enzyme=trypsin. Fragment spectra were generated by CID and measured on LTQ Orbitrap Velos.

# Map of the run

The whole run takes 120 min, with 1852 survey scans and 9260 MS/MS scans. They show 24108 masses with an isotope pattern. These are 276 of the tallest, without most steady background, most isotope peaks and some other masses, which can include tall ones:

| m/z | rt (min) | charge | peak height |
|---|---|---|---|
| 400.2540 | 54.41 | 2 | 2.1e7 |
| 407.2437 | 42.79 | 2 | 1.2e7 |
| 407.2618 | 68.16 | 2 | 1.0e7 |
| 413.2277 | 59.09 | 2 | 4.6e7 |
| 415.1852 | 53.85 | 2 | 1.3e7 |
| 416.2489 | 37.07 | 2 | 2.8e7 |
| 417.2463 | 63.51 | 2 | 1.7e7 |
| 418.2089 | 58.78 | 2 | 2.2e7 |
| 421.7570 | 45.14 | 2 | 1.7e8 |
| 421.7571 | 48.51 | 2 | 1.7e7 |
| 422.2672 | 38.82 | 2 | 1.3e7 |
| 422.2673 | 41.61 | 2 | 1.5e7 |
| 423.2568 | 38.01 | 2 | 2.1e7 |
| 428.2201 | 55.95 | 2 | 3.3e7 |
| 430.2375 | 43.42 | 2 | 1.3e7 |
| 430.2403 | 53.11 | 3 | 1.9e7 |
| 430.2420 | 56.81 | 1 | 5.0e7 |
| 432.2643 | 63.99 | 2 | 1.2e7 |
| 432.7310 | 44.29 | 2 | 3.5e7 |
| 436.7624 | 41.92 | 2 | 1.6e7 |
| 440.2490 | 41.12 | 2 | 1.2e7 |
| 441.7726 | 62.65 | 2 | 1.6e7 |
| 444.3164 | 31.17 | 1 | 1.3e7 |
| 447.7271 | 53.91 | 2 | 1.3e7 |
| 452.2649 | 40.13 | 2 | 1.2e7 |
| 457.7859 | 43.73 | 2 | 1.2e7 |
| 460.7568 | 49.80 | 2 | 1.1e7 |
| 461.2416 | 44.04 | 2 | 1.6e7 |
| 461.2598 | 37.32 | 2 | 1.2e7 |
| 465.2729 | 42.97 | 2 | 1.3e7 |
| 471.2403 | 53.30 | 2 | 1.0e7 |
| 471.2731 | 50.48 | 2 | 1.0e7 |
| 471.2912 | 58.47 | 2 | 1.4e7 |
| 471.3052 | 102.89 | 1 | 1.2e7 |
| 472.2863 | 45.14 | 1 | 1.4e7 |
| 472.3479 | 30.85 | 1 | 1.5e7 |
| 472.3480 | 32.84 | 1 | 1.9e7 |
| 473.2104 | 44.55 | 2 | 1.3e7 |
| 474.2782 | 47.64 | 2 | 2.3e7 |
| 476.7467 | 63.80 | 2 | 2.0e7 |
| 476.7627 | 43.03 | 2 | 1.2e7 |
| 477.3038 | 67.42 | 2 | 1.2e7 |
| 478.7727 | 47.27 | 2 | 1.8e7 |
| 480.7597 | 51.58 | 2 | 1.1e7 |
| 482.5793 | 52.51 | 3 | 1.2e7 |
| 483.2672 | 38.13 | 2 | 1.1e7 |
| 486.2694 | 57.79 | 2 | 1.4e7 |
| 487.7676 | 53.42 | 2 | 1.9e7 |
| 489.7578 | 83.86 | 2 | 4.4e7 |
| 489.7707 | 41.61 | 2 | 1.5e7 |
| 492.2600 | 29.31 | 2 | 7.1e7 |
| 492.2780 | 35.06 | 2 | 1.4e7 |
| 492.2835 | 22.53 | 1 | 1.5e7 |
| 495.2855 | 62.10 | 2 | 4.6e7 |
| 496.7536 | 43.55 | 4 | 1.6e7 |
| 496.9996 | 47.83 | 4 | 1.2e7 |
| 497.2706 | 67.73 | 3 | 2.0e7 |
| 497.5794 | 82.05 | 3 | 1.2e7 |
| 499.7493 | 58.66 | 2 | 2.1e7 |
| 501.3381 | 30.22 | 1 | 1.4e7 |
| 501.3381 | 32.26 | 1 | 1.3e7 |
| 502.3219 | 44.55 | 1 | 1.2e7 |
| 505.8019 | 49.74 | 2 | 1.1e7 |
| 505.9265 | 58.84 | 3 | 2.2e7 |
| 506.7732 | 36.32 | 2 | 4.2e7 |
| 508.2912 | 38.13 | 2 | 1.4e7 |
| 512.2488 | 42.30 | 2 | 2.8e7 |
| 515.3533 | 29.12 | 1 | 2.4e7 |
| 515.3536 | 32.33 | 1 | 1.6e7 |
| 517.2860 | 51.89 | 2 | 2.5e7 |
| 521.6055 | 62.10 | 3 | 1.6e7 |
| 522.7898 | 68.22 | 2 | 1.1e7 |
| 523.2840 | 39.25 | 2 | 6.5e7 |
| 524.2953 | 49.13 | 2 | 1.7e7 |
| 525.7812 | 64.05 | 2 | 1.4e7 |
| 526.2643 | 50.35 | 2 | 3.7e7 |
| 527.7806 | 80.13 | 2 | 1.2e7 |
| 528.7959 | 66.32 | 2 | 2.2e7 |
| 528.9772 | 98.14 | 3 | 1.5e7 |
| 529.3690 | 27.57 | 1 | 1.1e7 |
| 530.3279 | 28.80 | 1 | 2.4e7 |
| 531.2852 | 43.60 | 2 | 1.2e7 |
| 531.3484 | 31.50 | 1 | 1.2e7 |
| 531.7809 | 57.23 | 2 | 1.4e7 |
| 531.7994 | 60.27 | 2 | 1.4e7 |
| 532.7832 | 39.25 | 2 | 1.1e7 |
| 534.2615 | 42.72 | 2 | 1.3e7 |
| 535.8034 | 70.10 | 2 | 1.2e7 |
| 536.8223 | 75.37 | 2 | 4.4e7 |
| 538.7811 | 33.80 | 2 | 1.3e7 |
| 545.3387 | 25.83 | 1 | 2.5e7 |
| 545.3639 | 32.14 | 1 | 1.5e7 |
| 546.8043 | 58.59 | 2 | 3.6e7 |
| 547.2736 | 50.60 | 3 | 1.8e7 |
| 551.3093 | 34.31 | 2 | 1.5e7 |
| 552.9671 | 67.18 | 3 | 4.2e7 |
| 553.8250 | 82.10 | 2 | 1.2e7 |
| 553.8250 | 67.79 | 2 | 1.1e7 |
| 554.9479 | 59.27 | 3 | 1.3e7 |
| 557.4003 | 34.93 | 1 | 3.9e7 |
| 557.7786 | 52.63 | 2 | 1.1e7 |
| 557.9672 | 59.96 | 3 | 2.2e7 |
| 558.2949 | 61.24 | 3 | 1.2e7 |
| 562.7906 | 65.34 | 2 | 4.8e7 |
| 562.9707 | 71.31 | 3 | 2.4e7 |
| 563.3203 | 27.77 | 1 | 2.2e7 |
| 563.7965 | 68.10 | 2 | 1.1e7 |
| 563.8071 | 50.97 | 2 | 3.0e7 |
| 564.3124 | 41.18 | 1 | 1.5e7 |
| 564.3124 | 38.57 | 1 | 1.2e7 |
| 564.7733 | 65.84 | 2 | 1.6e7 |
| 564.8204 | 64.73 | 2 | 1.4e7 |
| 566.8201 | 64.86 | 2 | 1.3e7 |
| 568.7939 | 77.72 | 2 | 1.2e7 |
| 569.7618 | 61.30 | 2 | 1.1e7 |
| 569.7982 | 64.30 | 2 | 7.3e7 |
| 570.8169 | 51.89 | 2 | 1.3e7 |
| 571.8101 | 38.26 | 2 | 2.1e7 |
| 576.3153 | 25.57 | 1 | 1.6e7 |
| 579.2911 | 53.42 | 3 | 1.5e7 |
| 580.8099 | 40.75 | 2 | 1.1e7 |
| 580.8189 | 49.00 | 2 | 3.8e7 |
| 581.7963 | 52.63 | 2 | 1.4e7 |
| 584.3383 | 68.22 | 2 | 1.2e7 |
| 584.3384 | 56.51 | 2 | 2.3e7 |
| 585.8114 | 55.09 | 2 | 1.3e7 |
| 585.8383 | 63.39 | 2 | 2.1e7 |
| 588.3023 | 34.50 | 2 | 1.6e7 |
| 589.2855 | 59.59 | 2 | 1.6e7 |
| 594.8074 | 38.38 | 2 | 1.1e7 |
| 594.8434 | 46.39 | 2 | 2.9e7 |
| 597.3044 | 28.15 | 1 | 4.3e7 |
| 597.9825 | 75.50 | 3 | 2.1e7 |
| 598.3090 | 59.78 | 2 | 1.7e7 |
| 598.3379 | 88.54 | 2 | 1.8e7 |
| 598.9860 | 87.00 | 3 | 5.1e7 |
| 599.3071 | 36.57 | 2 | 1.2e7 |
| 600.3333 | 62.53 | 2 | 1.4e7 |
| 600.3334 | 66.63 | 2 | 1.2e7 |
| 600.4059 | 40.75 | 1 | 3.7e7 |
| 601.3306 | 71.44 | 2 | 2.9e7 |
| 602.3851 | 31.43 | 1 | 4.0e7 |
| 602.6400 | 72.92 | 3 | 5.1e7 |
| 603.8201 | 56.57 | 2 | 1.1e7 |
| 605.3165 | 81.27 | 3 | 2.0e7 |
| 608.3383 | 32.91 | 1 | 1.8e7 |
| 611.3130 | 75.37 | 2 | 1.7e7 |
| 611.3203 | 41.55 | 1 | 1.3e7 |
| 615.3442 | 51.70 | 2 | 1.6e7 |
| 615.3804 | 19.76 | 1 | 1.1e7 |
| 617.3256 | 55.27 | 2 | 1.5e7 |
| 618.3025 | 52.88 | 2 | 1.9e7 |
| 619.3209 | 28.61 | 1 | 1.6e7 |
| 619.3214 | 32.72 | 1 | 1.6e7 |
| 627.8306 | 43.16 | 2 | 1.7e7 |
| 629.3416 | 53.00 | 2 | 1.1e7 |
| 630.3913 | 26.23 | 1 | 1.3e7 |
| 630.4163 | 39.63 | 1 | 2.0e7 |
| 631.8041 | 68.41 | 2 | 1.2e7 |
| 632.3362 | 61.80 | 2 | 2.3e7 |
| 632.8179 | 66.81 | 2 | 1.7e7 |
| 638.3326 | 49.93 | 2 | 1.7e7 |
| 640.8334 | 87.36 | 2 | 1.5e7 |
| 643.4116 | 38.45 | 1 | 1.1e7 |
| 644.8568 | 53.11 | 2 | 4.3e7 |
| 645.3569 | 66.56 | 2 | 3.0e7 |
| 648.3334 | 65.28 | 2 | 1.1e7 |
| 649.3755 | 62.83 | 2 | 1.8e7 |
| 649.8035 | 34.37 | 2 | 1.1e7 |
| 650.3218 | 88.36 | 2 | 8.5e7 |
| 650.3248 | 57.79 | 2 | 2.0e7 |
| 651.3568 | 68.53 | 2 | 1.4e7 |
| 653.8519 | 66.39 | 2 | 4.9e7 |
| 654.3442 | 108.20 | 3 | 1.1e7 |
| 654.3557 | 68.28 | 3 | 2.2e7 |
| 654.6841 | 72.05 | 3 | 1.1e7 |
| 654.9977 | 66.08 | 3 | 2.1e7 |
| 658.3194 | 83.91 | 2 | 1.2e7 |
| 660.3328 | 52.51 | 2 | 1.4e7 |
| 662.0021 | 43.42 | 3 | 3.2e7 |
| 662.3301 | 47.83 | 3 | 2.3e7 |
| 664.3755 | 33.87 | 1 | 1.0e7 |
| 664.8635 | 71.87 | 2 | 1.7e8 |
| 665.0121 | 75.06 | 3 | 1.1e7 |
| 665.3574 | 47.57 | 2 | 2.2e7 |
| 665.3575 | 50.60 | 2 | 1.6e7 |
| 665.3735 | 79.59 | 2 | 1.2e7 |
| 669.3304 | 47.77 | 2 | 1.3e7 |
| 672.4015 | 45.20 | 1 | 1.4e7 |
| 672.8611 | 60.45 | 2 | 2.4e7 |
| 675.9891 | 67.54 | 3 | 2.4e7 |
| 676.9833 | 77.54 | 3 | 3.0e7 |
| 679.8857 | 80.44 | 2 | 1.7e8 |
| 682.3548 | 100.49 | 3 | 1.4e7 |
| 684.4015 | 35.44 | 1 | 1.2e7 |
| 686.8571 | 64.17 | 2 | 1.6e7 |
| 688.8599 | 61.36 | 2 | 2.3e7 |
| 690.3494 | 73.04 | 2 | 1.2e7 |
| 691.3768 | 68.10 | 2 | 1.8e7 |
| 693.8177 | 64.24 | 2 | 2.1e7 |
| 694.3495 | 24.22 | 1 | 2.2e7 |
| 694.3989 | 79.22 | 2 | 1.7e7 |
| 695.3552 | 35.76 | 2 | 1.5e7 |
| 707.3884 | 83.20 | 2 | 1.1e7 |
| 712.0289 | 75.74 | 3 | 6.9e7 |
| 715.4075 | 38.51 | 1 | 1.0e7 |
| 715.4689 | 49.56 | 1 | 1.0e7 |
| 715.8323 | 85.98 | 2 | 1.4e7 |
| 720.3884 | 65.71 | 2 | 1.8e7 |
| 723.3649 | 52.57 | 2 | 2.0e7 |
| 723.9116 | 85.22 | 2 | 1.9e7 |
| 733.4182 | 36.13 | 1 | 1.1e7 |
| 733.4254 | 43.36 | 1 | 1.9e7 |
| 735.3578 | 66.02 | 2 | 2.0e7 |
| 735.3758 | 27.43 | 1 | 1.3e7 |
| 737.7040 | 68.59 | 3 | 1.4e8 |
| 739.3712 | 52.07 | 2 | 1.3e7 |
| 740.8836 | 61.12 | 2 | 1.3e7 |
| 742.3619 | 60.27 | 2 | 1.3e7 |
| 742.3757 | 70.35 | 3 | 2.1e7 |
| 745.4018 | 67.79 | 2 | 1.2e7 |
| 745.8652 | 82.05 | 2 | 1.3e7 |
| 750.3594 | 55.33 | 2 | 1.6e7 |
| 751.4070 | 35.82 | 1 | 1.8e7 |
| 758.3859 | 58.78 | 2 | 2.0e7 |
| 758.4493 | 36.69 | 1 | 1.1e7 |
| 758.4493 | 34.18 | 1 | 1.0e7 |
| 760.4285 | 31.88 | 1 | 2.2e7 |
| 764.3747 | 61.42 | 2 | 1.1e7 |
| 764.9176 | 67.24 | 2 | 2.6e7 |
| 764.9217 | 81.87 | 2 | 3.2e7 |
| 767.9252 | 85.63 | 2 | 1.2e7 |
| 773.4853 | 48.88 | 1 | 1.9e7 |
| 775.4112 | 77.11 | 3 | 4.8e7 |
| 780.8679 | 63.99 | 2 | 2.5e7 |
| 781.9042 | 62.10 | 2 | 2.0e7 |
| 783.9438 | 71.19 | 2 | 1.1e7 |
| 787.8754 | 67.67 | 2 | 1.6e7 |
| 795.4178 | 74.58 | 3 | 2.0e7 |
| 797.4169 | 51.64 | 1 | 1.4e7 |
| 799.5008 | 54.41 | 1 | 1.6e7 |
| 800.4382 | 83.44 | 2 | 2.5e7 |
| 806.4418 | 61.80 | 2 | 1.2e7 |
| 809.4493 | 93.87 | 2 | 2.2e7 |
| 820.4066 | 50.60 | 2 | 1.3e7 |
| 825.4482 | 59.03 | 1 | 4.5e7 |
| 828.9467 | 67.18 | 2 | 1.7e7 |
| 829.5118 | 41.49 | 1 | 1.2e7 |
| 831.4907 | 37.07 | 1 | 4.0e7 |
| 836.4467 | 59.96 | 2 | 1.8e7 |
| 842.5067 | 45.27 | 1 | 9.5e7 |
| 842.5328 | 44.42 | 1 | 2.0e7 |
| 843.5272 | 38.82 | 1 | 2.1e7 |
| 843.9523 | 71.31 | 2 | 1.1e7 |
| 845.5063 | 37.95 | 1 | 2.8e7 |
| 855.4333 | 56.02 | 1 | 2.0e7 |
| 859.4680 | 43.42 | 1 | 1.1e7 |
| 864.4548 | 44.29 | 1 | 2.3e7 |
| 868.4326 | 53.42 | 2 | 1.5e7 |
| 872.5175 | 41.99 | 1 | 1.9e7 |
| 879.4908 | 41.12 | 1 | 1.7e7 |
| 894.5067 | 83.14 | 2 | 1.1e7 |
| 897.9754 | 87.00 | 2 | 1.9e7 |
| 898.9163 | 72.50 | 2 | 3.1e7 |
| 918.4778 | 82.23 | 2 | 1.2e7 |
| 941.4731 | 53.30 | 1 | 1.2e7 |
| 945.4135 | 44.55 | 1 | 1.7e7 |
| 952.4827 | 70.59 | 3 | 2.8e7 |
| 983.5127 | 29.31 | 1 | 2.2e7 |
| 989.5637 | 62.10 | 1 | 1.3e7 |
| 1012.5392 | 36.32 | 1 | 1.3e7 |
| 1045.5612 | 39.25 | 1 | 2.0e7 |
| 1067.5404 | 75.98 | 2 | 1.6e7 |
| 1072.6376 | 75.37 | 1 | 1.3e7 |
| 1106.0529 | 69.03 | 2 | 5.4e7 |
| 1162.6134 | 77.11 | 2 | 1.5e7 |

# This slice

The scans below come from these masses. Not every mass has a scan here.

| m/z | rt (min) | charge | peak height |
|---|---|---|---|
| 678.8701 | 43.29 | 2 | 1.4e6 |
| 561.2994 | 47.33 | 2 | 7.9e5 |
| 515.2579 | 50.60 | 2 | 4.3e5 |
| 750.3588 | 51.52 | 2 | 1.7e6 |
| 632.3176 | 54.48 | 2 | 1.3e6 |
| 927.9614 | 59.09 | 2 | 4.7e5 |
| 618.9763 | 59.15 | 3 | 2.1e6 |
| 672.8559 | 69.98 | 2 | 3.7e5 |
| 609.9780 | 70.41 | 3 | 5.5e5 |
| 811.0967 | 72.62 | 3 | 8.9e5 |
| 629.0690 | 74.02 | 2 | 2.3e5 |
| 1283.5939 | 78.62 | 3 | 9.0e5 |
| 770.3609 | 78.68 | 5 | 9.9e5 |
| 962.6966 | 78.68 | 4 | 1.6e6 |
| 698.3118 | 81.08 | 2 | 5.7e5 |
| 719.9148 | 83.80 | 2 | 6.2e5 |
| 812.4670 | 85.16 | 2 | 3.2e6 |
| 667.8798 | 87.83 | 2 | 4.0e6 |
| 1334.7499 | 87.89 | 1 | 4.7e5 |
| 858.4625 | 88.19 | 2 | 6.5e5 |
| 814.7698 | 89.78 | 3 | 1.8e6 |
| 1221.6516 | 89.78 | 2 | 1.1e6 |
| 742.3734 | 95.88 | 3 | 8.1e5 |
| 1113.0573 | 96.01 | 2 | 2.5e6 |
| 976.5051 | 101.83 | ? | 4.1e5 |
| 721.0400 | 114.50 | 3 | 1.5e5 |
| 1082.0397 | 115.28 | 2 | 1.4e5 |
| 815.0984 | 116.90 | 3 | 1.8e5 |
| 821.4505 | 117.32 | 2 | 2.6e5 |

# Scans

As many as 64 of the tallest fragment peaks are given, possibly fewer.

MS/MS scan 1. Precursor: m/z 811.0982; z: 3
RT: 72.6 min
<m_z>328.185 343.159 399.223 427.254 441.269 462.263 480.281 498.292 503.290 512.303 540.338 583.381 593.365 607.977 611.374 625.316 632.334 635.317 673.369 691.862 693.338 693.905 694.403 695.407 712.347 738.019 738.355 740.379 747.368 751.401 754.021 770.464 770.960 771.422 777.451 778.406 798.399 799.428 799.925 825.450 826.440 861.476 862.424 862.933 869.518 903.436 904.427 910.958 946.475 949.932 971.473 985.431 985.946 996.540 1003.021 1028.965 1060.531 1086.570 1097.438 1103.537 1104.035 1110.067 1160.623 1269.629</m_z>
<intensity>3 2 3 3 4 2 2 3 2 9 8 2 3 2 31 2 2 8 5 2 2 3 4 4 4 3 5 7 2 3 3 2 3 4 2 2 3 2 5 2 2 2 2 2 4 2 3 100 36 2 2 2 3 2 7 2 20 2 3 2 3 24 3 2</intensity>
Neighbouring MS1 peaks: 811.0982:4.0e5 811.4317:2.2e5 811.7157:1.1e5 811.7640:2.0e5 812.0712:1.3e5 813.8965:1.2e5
Plausible peptides:
* VLVDLAPGAESVTVVRPSQ(+0.98)GDLHA [70%]
Fragment matches: 798.399: y15^2, 862.424: y17^2, 910.958: y18^2, 946.475: y19^2, 1003.021: y20^2, 1060.531: y21^2, 1110.067: y22^2, 740.379: y22^3, 427.254: b4, 540.338: b5, 611.374: b6, 593.365: b6-18, 583.381: a6, 328.185: int(LVD), 399.223: int(VDLA), 441.269: int(LVDL), 862.933: y17^2 M+1

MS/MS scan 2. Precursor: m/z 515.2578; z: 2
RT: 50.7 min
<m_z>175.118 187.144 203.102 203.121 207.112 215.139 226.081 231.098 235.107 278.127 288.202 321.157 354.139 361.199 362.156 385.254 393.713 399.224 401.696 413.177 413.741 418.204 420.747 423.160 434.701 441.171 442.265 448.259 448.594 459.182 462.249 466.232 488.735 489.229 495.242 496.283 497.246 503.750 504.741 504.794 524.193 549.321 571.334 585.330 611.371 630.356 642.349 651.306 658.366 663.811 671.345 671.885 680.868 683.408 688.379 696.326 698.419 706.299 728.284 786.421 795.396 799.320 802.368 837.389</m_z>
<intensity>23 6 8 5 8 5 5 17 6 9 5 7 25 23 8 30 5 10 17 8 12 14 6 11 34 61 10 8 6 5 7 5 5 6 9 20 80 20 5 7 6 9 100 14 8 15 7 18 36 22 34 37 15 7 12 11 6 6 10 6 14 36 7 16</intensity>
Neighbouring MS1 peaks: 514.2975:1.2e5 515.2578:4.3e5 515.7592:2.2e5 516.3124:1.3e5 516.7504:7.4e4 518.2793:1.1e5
Plausible peptides:
* ENQSPLWR [99%]
Fragment matches: 175.118: y1, 361.199: y2, 571.334: y4, 658.366: y5, 786.421: y6, 393.713: y6^2, 459.182: b4, 226.081: b2-18, 354.139: b3-18, 441.171: b4-18, 651.306: b6-18, 837.389: b7-18

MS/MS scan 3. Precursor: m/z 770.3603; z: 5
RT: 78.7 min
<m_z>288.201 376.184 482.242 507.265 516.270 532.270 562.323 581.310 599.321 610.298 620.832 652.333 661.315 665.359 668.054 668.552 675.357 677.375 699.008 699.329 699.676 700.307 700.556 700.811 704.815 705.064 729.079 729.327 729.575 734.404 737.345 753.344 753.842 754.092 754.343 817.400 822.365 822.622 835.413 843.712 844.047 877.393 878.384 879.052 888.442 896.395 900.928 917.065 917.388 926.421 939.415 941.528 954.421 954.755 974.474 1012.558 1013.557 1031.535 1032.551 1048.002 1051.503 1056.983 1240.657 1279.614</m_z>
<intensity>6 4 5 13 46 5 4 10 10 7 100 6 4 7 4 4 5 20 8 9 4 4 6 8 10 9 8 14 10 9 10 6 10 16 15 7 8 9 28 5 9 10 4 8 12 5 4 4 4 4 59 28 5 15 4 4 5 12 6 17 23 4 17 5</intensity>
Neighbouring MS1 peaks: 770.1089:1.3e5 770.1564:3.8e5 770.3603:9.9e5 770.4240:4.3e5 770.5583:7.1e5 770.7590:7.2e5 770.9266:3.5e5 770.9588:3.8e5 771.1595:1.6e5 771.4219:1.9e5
Plausible peptides:
* DTAEGETGHAFGHFDFLKEVGDPATGEPVGDTSTNLK as its M+1 isotope [60%]
Fragment matches: 562.323: y5, 835.413: y8, 1031.535: y10, 516.270: y10^2, 843.712: b24^3, 877.393: b25^3, 896.395: b26^3, 939.415: b27^3, 817.400: y8-18, 507.265: y10-18^2, 376.184: int(DFL), 844.047: b24^3 M+1

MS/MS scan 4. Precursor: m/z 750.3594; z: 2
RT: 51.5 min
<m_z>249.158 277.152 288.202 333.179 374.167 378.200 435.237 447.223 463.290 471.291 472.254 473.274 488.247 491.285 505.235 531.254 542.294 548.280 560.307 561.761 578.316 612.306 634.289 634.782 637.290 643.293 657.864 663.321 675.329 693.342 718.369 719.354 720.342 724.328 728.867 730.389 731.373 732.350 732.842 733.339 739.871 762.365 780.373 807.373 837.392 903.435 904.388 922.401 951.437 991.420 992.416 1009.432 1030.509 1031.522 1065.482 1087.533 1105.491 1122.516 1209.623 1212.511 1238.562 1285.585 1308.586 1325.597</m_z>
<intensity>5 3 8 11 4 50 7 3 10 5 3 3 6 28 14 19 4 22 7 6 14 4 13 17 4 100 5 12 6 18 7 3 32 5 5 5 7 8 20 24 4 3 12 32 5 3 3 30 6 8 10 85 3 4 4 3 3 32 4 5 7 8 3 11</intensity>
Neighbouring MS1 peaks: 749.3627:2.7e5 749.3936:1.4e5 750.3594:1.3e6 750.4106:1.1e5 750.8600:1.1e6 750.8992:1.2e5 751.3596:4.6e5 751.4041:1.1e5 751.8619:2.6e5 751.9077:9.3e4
Plausible peptides:
* TLYISDSGNNM(+15.99)IR [99%]
Fragment matches: 288.202: y2, 435.237: y3, 663.321: y5, 720.342: y6, 807.373: y7, 922.401: y8, 1009.432: y9, 1122.516: y10, 561.761: y10^2, 1285.585: y11, 643.293: y11^2, 378.200: b3, 491.285: b4, 578.316: b5, 693.342: b6, 780.373: b7, 837.392: b8, 951.437: b9, 1065.482: b10, 1212.511: b11, 1325.597: b12, 904.388: y8-18, 991.420: y9-18, 1105.491: y10-17, 634.289: y11-18^2, 634.782: y11-17^2, 473.274: b4-18, 560.307: b5-18, 675.329: b6-18, 762.365: b7-18, 463.290: a4, 249.158: int(LY-28), 277.152: int(LY), 992.416: y9-18 M+1

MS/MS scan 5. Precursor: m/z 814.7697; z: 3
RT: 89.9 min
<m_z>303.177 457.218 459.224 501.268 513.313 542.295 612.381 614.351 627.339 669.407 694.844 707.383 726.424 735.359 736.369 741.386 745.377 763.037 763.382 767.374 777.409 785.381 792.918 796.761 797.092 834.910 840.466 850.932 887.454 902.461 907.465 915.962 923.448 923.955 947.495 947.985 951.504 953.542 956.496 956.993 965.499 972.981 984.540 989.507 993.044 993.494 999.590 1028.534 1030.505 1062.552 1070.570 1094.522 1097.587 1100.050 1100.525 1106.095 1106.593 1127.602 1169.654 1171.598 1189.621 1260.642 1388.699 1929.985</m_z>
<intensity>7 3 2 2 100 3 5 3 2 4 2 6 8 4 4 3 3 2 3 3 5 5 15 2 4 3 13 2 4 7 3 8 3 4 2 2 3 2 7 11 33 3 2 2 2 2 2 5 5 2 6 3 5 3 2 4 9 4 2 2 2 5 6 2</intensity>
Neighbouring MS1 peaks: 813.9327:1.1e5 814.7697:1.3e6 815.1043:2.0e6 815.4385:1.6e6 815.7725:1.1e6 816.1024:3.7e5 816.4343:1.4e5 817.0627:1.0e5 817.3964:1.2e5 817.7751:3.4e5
Plausible peptides:
* MVDLSTGVVSTVAGATLNGGVPIAGR [99%]
Fragment matches: 303.177: y3, 513.313: y5, 612.381: y6, 669.407: y7, 726.424: y8, 840.466: y9, 953.542: y10, 1106.593: y24^2, 459.224: b4, 902.461: b9, 989.507: b10, 1189.621: b12, 1260.642: b13, 1388.699: b15, 1929.985: b21, 1097.587: y24-18^2, 785.381: b8-18, 1171.598: b12-18

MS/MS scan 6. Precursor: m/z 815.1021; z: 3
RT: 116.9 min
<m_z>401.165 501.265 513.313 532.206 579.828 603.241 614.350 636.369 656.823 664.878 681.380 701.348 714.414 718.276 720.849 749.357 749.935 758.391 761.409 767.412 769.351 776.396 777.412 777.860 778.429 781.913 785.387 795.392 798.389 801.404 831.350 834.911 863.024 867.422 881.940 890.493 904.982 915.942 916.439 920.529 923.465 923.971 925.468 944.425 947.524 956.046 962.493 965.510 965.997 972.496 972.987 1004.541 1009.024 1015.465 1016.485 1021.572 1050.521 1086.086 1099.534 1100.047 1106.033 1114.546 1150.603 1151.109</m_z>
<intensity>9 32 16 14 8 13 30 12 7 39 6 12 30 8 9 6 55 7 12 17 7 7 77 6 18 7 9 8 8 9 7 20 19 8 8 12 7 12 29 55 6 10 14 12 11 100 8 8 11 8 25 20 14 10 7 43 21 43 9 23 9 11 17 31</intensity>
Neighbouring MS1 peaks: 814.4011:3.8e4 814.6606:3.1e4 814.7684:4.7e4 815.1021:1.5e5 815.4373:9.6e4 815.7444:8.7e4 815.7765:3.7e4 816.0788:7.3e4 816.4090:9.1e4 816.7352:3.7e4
Plausible peptides:
* AAEEMADLLAVGLGLVAEKGLSER as its M+1 isotope [99%]
Fragment matches: 579.828: y11^2, 636.369: y12^2, 664.878: y13^2, 714.414: y14^2, 749.935: y15^2, 863.024: y17^2, 920.529: y18^2, 956.046: y19^2, 1021.572: y20^2, 1086.086: y21^2, 1150.603: y22^2, 767.412: y22^3, 401.165: b4, 532.206: b5, 603.241: b6, 718.276: b7, 831.350: b8, 944.425: b9, 1015.465: b10, 1114.546: b11, 801.404: y7-17, 947.524: y19-17^2, 916.439: a9, 1151.109: y22^2 M+1

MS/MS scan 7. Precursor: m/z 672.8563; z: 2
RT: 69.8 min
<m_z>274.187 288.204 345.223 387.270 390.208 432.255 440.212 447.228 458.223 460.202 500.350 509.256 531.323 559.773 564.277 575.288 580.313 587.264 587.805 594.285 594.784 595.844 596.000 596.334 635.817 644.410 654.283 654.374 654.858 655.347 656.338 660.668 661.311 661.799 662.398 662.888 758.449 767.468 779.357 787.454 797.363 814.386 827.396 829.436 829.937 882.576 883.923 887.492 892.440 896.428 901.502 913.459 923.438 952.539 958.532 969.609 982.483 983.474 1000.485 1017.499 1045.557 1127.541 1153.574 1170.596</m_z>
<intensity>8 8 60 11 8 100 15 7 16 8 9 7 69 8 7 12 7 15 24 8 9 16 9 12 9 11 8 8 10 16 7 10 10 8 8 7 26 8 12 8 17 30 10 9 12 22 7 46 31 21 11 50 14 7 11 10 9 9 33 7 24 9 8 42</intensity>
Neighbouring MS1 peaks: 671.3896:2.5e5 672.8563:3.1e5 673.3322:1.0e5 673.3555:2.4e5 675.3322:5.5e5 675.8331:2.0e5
Plausible peptides:
* GLESAENIVSGLR [99%]
Fragment matches: 288.204: y2, 345.223: y3, 432.255: y4, 531.323: y5, 644.410: y6, 758.449: y7, 887.492: y8, 958.532: y9, 1045.557: y10, 587.805: y11^2, 458.223: b5, 587.264: b6, 814.386: b8, 913.459: b9, 1000.485: b10, 1170.596: b12, 440.212: b5-18, 797.363: b8-17, 896.428: b9-17, 982.483: b10-18, 1153.574: b12-17

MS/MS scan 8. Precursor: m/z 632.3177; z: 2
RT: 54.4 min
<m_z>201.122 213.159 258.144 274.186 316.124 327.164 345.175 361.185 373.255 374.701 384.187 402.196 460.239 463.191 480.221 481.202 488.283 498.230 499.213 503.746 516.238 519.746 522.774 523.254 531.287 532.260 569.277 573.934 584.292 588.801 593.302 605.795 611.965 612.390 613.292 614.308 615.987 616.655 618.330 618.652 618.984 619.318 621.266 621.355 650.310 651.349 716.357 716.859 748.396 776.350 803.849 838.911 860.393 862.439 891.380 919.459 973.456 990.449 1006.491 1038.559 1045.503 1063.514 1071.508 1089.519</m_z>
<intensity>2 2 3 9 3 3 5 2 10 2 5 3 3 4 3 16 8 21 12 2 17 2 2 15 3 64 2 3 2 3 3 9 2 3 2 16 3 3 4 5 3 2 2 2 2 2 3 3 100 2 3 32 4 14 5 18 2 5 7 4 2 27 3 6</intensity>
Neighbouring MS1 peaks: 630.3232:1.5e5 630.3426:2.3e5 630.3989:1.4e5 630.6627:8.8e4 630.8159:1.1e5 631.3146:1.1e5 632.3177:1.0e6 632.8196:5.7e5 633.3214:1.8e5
Plausible peptides:
* SLGSGNPYN(+0.98)VVR [99%]
Fragment matches: 274.186: y2, 373.255: y3, 488.283: y4, 651.349: y5, 748.396: y6, 374.701: y6^2, 862.439: y7, 919.459: y8, 1006.491: y9, 503.746: y9^2, 1063.514: y10, 532.260: y10^2, 588.801: y11^2, 201.122: b2, 258.144: b3, 345.175: b4, 402.196: b5, 516.238: b6, 613.292: b7, 776.350: b8, 891.380: b9, 990.449: b10, 1089.519: b11, 1045.503: y10-18, 523.254: y10-18^2, 327.164: b4-18, 384.187: b5-18, 498.230: b6-18, 499.213: b6-17, 1071.508: b11-18, 316.124: int(GSGN)

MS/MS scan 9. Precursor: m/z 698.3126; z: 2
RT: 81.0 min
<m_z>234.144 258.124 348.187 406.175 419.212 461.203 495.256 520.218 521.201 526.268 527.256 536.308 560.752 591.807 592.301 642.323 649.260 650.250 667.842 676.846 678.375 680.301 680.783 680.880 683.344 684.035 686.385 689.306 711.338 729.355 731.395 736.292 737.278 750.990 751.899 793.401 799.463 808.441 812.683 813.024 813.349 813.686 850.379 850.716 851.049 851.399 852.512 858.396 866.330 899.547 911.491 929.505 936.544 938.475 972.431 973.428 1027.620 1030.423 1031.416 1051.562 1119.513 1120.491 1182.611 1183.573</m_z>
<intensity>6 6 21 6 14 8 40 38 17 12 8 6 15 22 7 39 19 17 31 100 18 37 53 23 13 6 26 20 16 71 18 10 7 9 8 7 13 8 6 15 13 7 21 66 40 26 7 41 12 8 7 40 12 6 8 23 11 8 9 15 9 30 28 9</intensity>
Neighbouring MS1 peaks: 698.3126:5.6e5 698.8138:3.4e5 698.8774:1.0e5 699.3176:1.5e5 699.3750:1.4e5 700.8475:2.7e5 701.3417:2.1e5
Plausible peptides:
* QFFDQ(+0.98)SFFNSK [99%]
Fragment matches: 234.144: y2, 348.187: y3, 495.256: y4, 642.323: y5, 729.355: y6, 858.396: y7, 973.428: y8, 1120.491: y9, 560.752: y9^2, 711.338: y6-18, 258.124: b2-18, 406.175: b3-17, 520.218: b4-18, 521.201: b4-17, 649.260: b5-18, 650.250: b5-17, 736.292: b6-18, 737.278: b6-17, 1030.423: b8-18, 1031.416: b8-17, 689.306: precursor-18^2

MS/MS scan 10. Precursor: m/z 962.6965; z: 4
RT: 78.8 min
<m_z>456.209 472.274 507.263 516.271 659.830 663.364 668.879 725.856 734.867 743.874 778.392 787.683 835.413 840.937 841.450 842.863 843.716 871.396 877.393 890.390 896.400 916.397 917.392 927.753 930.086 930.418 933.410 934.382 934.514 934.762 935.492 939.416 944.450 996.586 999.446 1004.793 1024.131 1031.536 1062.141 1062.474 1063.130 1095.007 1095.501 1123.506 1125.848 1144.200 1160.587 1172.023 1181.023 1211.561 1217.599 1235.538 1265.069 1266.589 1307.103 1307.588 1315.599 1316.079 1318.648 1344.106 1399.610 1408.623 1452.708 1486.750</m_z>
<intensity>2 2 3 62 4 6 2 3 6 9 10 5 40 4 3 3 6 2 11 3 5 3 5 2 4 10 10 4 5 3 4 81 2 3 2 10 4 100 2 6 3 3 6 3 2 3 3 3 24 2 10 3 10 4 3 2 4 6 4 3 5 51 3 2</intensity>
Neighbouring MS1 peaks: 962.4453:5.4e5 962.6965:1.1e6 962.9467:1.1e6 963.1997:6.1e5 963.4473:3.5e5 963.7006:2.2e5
Plausible peptides:
* DTAEGETGHAFGHFDFLKEVGDPATGEPVGDTSTNLK as its M+1 isotope [90%]
Fragment matches: 663.364: y6, 778.392: y7, 835.413: y8, 1031.536: y10, 516.271: y10^2, 1160.587: y11, 1217.599: y12, 1318.648: y13, 659.830: y13^2, 1486.750: y15, 743.874: y15^2, 1144.200: y33^3, 1095.007: b20^2, 1123.506: b21^2, 1181.023: b22^2, 787.683: b22^3, 1265.069: b24^2, 843.716: b24^3, 1315.599: b25^2, 877.393: b25^3, 1344.106: b26^2, 896.400: b26^3, 1408.623: b27^2, 939.416: b27^3, 1004.793: b29^3, 1062.141: b31^3, 507.263: y10-18^2, 734.867: y15-18^2, 1172.023: b22-18^2, 1399.610: b27-18^2, 456.209: int(PATGE), 1062.474: b31^3 M+1, 1095.501: b20^2 M+1

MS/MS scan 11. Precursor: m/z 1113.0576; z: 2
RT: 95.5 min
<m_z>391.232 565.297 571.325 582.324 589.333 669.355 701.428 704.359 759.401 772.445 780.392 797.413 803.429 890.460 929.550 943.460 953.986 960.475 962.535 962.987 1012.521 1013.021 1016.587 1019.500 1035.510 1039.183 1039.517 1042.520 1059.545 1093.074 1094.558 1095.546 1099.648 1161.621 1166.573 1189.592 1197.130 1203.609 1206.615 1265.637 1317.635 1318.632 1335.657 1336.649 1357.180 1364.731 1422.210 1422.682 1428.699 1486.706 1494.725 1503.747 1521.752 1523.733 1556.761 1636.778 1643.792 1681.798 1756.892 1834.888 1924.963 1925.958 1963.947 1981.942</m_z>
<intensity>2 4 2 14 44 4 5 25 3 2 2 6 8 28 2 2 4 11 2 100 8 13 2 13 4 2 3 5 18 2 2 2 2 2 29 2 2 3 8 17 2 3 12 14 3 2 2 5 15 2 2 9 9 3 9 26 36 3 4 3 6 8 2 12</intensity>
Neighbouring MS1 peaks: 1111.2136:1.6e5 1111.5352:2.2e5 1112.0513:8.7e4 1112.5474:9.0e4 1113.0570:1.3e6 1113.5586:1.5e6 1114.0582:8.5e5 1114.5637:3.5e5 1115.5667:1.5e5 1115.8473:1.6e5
Plausible peptides:
* SNVPAISQYVFESVDPTFPK [99%]
Fragment matches: 391.232: y3, 589.333: y5, 704.359: y6, 803.429: y7, 890.460: y8, 1019.500: y9, 1166.573: y10, 1265.637: y11, 1428.699: y12, 1556.761: y13, 1643.792: y14, 1924.963: y17, 962.987: y17^2, 1012.521: y18^2, 582.324: b6, 669.355: b7, 797.413: b8, 960.475: b9, 1059.545: b10, 1206.615: b11, 1335.657: b12, 1422.682: b13, 1521.752: b14, 1636.778: b15, 1834.888: b17, 1981.942: b18, 571.325: y5-18, 953.986: y17-18^2, 565.297: b6-17, 780.392: b8-17, 1042.520: b10-17, 1189.592: b11-17, 1317.635: b12-18, 1318.632: b12-17, 1503.747: b14-18, 1963.947: b18-18, 1013.021: y18^2 M+1, 1336.649: b12 M+1, 1925.958: y17 M+1

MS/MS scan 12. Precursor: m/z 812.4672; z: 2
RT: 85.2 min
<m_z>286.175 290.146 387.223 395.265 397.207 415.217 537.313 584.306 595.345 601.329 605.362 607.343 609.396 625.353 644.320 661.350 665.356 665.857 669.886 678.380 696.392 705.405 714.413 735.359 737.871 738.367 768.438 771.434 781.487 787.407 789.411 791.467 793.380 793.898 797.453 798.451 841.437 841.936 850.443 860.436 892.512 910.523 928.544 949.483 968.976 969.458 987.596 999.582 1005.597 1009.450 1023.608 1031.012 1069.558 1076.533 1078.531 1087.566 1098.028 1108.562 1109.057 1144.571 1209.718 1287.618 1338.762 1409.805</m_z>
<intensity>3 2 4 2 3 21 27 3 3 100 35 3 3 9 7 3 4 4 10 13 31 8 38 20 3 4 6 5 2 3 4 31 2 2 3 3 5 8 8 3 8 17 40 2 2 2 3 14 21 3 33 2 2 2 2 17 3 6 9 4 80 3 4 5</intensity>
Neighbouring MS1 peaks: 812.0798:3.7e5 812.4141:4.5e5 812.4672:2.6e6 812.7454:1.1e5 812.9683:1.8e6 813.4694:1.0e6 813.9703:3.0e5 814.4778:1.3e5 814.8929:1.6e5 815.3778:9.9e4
Plausible peptides:
* TLAEPLAITLPTIDR [99%]
Fragment matches: 290.146: y2, 601.329: y5, 714.413: y6, 928.544: y8, 999.582: y9, 1209.718: y11, 605.362: y11^2, 1338.762: y12, 669.886: y12^2, 1409.805: y13, 705.405: y13^2, 286.175: b3, 415.217: b4, 625.353: b6, 696.392: b7, 910.523: b9, 1023.608: b10, 584.306: y5-17, 797.453: y7-18, 397.207: b4-18, 607.343: b6-18, 678.380: b7-18, 791.467: b8-18, 892.512: b9-18, 1005.597: b10-18, 387.223: a4, 395.265: int(PLAI), 609.396: int(PLAITL)

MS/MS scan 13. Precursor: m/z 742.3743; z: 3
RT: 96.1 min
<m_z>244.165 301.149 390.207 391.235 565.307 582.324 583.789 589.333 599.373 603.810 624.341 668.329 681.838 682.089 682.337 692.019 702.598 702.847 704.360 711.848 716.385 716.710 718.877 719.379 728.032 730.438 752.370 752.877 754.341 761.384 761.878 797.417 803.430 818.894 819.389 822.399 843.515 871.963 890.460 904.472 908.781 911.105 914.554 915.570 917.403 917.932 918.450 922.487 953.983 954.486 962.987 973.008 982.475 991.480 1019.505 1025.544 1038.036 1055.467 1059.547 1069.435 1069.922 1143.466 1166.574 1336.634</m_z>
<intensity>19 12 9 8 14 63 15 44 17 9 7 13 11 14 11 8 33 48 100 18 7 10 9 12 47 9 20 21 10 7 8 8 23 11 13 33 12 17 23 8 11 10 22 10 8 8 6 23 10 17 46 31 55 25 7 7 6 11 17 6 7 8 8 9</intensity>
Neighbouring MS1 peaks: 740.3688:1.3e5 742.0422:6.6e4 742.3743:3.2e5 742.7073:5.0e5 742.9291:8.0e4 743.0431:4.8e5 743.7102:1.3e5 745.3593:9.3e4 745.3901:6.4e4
The same neutral mass as scan 11, at another charge. Shared peaks include that scan's y3, y5, y6, y7, y8, y9, y10 and y17^2.
Plausible peptides:
* SNVPAISQYVFESVDPTFPK [99%]
Fragment matches: 244.165: y2, 391.235: y3, 589.333: y5, 704.360: y6, 803.430: y7, 890.460: y8, 1019.505: y9, 1166.574: y10, 583.789: y10^2, 822.399: y14^2, 962.987: y17^2, 301.149: b3, 582.324: b6, 797.417: b8, 1059.547: b10, 953.983: y17-18^2, 954.486: y17-18^2 M+1

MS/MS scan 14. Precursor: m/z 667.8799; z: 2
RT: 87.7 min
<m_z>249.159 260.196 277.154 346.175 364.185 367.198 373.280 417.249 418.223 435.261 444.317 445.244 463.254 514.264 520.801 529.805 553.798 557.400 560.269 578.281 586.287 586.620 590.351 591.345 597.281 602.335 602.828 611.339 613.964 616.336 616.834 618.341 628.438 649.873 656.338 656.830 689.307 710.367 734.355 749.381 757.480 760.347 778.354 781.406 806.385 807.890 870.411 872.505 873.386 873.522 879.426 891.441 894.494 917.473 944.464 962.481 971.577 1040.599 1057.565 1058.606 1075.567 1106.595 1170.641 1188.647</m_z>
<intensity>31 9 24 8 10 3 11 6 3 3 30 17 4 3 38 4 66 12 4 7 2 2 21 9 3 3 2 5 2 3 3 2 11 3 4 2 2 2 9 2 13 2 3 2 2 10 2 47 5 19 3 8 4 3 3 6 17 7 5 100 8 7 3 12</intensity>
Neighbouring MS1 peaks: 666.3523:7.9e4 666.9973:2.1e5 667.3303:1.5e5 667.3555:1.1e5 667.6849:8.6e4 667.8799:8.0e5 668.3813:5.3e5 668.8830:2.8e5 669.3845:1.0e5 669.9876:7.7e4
Plausible peptides:
* LYSVDEAIALIK [99%]
Fragment matches: 260.196: y2, 373.280: y3, 444.317: y4, 557.400: y5, 628.438: y6, 757.480: y7, 872.505: y8, 971.577: y9, 1058.606: y10, 529.805: y10^2, 611.339: y11^2, 277.154: b2, 364.185: b3, 463.254: b4, 578.281: b5, 778.354: b7, 891.441: b8, 962.481: b9, 1075.567: b10, 1188.647: b11, 1040.599: y10-18, 520.801: y10-18^2, 602.335: y11-18^2, 602.828: y11-17^2, 346.175: b3-18, 445.244: b4-18, 560.269: b5-18, 689.307: b6-18, 760.347: b7-18, 944.464: b9-18, 1170.641: b11-18, 249.159: a2, 435.261: a4

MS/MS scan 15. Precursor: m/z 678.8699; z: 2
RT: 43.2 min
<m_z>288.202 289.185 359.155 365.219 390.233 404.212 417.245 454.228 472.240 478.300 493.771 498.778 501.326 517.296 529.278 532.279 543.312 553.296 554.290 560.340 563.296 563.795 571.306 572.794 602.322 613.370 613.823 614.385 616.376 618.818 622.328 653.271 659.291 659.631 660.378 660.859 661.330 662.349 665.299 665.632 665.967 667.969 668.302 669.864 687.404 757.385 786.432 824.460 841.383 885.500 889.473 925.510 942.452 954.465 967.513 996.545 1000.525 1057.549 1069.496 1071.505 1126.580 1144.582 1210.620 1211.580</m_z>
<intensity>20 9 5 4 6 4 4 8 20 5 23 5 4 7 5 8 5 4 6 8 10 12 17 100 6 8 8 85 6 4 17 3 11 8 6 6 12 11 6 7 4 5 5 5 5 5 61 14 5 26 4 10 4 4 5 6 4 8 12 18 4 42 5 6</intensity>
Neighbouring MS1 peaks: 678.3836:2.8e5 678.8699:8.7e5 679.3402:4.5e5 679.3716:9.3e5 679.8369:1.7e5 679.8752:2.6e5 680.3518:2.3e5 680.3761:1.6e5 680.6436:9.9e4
Plausible peptides:
* IVSGDVPEGLKDK [99%]
Fragment matches: 390.233: y3, 560.340: y5, 786.432: y7, 885.500: y8, 1000.525: y9, 1057.549: y10, 529.278: y10^2, 1144.582: y11, 572.794: y11^2, 622.328: y12^2, 472.240: b5, 571.306: b6, 967.513: b10, 1210.620: b12, 543.312: y5-17, 1126.580: y11-18, 454.228: b5-18, 553.296: b6-18, 669.864: precursor-18^2, 359.155: int(VSGD)

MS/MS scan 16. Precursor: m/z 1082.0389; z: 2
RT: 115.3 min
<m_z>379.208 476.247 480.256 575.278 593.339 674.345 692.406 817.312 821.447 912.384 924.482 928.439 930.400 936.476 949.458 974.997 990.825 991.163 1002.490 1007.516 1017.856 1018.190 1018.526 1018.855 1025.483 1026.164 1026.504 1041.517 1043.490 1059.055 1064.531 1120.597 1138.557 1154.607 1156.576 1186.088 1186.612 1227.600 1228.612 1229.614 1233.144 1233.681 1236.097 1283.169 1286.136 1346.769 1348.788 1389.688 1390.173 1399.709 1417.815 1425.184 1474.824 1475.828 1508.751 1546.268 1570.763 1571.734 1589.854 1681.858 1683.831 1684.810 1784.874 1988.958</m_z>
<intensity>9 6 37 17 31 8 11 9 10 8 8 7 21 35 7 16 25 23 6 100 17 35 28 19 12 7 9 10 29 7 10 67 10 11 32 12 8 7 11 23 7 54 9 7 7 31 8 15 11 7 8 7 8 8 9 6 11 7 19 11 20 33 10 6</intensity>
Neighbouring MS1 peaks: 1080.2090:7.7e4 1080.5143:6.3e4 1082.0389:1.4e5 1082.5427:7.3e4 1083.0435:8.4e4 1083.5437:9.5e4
Plausible peptides:
* DVTQ(+0.98)EN(+0.98)GALLIADEVITGFR [95%]
Fragment matches: 379.208: y3, 480.256: y4, 593.339: y5, 692.406: y6, 821.447: y7, 936.476: y8, 1007.516: y9, 1120.597: y10, 1233.681: y11, 1346.769: y12, 1417.815: y13, 1474.824: y14, 1589.854: y15, 924.482: y17^2, 974.997: y18^2, 817.312: b8, 930.400: b9, 1043.490: b10, 1156.576: b11, 1227.600: b12, 1570.763: b15, 1683.831: b16, 1784.874: b17, 1988.958: b19, 912.384: b9-18, 1025.483: b10-18, 1138.557: b11-18, 1475.828: y14 M+1

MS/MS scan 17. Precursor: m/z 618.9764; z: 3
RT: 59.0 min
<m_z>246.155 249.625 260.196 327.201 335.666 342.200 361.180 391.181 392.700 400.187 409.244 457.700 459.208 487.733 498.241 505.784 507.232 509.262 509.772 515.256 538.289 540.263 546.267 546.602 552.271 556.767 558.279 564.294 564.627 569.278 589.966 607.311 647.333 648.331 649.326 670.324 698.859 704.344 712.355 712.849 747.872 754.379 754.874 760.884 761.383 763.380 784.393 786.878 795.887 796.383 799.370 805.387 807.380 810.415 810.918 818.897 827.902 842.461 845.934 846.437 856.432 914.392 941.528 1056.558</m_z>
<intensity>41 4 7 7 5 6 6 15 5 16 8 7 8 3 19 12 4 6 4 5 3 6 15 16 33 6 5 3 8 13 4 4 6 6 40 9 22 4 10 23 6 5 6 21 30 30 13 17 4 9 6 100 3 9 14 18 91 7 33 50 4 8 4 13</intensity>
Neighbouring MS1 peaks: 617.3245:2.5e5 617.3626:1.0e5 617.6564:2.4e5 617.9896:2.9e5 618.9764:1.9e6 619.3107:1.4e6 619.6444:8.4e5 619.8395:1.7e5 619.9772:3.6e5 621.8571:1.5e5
Plausible peptides:
* SIEQ(+0.98)VGKVVDQ(+0.98)TAHDAR [99%]
Fragment matches: 246.155: y2, 361.180: y3, 498.241: y4, 249.625: y4^2, 569.278: y5, 670.324: y6, 335.666: y6^2, 799.370: y7, 400.187: y7^2, 914.392: y8, 457.700: y8^2, 507.232: y9^2, 556.767: y10^2, 649.326: y12^2, 698.859: y13^2, 763.380: y14^2, 827.902: y15^2, 552.271: y15^3, 589.966: y16^3, 459.208: b4, 558.279: b5, 842.461: b8, 941.528: b9, 1056.558: b10, 747.872: b14^2, 805.387: b15^2, 391.181: y7-18^2, 754.379: y14-18^2, 754.874: y14-17^2, 818.897: y15-18^2, 540.263: b5-18, 796.383: b15-18^2

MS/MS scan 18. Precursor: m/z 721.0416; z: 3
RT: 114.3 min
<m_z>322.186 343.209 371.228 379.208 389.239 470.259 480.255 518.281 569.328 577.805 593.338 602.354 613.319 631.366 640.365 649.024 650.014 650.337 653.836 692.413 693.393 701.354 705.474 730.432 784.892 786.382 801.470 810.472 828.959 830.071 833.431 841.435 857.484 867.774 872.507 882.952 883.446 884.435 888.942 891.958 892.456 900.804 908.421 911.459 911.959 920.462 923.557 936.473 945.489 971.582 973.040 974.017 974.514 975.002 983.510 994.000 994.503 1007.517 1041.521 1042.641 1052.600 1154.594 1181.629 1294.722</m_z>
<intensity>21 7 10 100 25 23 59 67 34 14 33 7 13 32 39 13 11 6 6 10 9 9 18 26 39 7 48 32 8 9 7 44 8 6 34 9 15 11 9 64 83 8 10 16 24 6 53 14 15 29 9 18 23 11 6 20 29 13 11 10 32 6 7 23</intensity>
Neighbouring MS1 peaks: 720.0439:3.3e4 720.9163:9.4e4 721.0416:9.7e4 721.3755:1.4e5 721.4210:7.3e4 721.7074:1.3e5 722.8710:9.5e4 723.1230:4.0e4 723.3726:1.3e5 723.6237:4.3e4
Against scan 16, this peptide measures about 1.96 Da lighter. The peaks in common include scan 16's y3, y4, y5, y6, y8 and y9. Shifted by that mass, divided by the ion's charge: that scan's b10 to 1041.521, b11 to 1154.594, y18^2 to 974.017.
Plausible peptides:
* DVTQENGALLIADEVITGFR [90%]
Fragment matches: 322.186: y2, 379.208: y3, 480.255: y4, 593.338: y5, 692.413: y6, 936.473: y8, 1007.517: y9, 974.017: y18^2, 1041.521: b10, 1154.594: b11, 974.514: y18^2 M+1

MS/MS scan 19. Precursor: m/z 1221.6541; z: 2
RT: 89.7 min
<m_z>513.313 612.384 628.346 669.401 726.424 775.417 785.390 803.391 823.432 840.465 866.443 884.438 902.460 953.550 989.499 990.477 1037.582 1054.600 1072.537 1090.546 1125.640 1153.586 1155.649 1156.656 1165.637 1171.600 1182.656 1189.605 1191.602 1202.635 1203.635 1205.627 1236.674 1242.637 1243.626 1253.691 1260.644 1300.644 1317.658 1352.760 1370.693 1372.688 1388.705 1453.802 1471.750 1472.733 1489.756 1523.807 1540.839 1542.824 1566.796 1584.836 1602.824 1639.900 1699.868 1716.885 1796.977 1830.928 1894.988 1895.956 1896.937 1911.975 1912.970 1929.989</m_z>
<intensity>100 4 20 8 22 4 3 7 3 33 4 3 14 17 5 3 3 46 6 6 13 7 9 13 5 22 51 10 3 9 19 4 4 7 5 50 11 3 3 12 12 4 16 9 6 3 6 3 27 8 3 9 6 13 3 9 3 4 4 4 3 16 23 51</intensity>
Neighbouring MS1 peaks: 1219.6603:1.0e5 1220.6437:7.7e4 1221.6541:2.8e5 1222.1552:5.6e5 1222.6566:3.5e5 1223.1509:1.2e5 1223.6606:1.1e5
Same neutral mass as scan 5, in a different charge state and at about the same time. The peaks in common include scan 5's b15, b21, y5, y6, y7, y8, y9 and y10.
Plausible peptides:
* MVDLSTGVVSTVAGATLNGGVPIAGR [99%]
Fragment matches: 513.313: y5, 612.384: y6, 669.401: y7, 726.424: y8, 840.465: y9, 953.550: y10, 1054.600: y11, 1125.640: y12, 1182.656: y13, 1253.691: y14, 1352.760: y15, 1453.802: y16, 1540.839: y17, 1639.900: y18, 803.391: b8, 902.460: b9, 989.499: b10, 1090.546: b11, 1189.605: b12, 1260.644: b13, 1317.658: b14, 1388.705: b15, 1489.756: b16, 1602.824: b17, 1716.885: b18, 1830.928: b20, 1929.989: b21, 823.432: y9-17, 1037.582: y11-17, 1165.637: y13-17, 1236.674: y14-17, 1523.807: y17-17, 785.390: b8-18, 1072.537: b11-18, 1171.600: b12-18, 1242.637: b13-18, 1370.693: b15-18, 1471.750: b16-18, 1584.836: b17-18, 1699.868: b18-17, 1911.975: b21-18, 1912.970: b21-17

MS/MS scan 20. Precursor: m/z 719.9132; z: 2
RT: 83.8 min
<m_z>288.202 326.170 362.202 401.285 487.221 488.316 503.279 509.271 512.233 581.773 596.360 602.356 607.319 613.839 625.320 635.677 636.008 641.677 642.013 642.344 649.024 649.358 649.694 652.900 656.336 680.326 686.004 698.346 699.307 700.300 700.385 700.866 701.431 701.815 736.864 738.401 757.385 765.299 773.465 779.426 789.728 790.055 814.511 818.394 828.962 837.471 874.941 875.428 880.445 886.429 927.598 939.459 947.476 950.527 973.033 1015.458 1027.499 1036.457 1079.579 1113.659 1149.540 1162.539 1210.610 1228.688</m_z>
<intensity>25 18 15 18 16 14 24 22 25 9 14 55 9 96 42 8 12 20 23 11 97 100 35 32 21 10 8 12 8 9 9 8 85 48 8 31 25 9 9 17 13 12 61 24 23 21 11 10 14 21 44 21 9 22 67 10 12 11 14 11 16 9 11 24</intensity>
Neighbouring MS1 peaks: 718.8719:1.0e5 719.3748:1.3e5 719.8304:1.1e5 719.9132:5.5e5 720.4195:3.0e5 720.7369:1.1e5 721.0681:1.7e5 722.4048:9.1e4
Plausible peptides:
* PLDGELIVNTVIR [99%]
Fragment matches: 288.202: y2, 488.316: y4, 602.356: y5, 701.431: y6, 814.511: y7, 927.598: y8, 1113.659: y10, 1228.688: y11, 326.170: b3, 512.233: b5, 625.320: b6, 738.401: b7, 837.471: b8

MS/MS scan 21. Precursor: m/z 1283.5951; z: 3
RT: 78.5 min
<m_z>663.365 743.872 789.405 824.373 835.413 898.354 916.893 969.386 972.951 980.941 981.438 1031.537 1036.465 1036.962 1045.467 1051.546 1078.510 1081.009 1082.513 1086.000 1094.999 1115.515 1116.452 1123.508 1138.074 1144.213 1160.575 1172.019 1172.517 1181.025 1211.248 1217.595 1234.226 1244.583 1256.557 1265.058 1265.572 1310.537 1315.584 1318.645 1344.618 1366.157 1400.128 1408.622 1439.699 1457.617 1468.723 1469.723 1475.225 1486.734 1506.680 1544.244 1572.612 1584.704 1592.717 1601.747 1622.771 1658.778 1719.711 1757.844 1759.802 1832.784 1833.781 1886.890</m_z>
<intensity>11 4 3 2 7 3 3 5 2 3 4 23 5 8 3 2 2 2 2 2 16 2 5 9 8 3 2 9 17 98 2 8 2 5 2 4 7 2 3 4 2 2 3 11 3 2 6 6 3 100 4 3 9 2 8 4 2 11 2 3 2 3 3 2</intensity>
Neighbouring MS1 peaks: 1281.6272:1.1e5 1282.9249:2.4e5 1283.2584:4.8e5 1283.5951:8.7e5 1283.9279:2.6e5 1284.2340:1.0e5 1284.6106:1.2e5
Plausible peptides:
* DTAEGETGHAFGHFDFLKEVGDPATGEPVGDTSTNLK as its M+2 isotope [99%]
Fragment matches: 663.365: y6, 835.413: y8, 1031.537: y10, 1160.575: y11, 1217.595: y12, 1318.645: y13, 1486.734: y15, 743.872: y15^2, 1601.747: y16, 1658.778: y17, 1757.844: y18, 1886.890: y19, 1138.074: y22^2, 1366.157: y26^2, 1439.699: y27^2, 1475.225: y28^2, 1622.771: y31^2, 1244.583: y36^3, 898.354: b9, 969.386: b10, 1116.452: b11, 1310.537: b13, 1457.617: b14, 1572.612: b15, 1719.711: b16, 1832.784: b17, 916.893: b17^2, 980.941: b18^2, 1045.467: b19^2, 1094.999: b20^2, 1123.508: b21^2, 1181.025: b22^2, 1265.058: b24^2, 1315.584: b25^2, 1408.622: b27^2, 1506.680: b29^2, 1592.717: b31^2, 1468.723: y15-18, 1469.723: y15-17, 1036.465: b19-18^2, 1036.962: b19-17^2, 1086.000: b20-18^2, 1172.019: b22-18^2, 1172.517: b22-17^2, 1256.557: b24-17^2, 1400.128: b27-17^2, 981.438: b18^2 M+1, 1833.781: b17 M+1

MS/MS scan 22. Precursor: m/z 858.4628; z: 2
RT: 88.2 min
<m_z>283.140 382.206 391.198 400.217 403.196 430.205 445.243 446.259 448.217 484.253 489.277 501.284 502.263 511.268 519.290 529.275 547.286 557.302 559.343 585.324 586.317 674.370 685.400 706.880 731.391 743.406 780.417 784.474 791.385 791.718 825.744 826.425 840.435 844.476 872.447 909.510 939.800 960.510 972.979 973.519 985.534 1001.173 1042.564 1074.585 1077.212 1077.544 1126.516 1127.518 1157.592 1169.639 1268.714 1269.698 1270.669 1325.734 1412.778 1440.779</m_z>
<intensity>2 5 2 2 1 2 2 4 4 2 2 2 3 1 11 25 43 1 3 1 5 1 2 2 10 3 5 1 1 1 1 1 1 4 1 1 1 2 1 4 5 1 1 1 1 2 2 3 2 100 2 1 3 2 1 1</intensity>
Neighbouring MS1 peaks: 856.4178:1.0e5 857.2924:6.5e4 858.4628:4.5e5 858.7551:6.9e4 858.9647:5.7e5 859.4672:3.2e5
Plausible peptides:
* GVFSGVPVQ(+0.98)IGN(+0.98)IGLEK [99%]
Fragment matches: 446.259: y4, 559.343: y5, 674.370: y6, 731.391: y7, 844.476: y8, 973.519: y9, 1169.639: y11, 585.324: y11^2, 1268.714: y12, 1325.734: y13, 1412.778: y14, 706.880: y14^2, 780.417: y15^2, 391.198: b4, 448.217: b5, 547.286: b6, 743.406: b8, 872.447: b9, 985.534: b10, 1042.564: b11, 1157.592: b12, 1270.669: b13, 1440.779: b15, 430.205: b5-18, 529.275: b6-18, 519.290: a6

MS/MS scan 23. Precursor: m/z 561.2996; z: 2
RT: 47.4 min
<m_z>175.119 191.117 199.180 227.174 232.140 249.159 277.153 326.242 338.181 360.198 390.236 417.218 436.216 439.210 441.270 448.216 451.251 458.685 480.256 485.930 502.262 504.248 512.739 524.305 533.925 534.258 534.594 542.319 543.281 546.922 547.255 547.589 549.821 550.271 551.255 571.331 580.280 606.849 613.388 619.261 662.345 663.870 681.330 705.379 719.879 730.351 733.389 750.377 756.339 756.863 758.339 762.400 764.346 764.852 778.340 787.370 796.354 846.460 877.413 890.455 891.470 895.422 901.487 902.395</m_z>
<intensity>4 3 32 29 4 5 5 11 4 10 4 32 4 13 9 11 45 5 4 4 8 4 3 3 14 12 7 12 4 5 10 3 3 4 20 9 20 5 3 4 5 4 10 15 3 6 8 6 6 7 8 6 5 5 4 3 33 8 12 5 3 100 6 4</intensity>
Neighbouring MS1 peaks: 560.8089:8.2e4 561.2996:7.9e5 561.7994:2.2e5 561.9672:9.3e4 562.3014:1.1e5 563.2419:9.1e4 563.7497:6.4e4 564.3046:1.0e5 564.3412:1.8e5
Plausible peptides:
* IIVDTYGGAGR [99%]
Fragment matches: 175.119: y1, 232.140: y2, 360.198: y4, 417.218: y5, 580.280: y6, 681.330: y7, 796.354: y8, 895.422: y9, 448.216: y9^2, 227.174: b2, 326.242: b3, 441.270: b4, 542.319: b5, 705.379: b6, 762.400: b7, 890.455: b9, 778.340: y8-18, 877.413: y9-18, 439.210: y9-18^2, 524.305: b5-18, 199.180: a2

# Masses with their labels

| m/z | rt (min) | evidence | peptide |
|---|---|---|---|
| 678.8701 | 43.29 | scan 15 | IVSGDVPEGLKDK |
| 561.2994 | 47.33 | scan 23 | IIVDTYGGAGR |
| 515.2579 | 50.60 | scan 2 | ENQSPLWR |
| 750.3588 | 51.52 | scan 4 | TLYISDSGNNM(+15.99)IR |
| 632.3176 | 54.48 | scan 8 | SLGSGNPYN(+0.98)VVR |
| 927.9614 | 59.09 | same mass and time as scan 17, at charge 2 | SIEQ(+0.98)VGKVVDQ(+0.98)TAHDAR |
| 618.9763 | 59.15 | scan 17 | SIEQ(+0.98)VGKVVDQ(+0.98)TAHDAR |
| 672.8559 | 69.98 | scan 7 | GLESAENIVSGLR |
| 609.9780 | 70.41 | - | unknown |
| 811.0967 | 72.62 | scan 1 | VLVDLAPGAESVTVVRPSQ(+0.98)GDLHA (uncertain) |
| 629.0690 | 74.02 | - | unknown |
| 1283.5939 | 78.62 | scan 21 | DTAEGETGHAFGHFDFLKEVGDPATGEPVGDTSTNLK as its M+2 isotope |
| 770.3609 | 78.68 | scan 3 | DTAEGETGHAFGHFDFLKEVGDPATGEPVGDTSTNLK as its M+1 isotope (uncertain) |
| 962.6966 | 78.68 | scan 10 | DTAEGETGHAFGHFDFLKEVGDPATGEPVGDTSTNLK as its M+1 isotope |
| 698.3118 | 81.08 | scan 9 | QFFDQ(+0.98)SFFNSK |
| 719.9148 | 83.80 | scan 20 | PLDGELIVNTVIR |
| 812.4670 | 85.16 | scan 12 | TLAEPLAITLPTIDR |
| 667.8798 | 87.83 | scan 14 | LYSVDEAIALIK |
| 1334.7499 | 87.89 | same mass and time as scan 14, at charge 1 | LYSVDEAIALIK |
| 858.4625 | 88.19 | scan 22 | GVFSGVPVQ(+0.98)IGN(+0.98)IGLEK |
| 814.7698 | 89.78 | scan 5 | MVDLSTGVVSTVAGATLNGGVPIAGR |
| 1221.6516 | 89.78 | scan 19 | MVDLSTGVVSTVAGATLNGGVPIAGR |
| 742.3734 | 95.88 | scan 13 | SNVPAISQYVFESVDPTFPK |
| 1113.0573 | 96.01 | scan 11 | SNVPAISQYVFESVDPTFPK |
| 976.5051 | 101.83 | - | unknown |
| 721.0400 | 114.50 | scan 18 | DVTQENGALLIADEVITGFR |
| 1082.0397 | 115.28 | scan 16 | DVTQ(+0.98)EN(+0.98)GALLIADEVITGFR |
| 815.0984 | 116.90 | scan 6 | AAEEMADLLAVGLGLVAEKGLSER as its M+1 isotope |
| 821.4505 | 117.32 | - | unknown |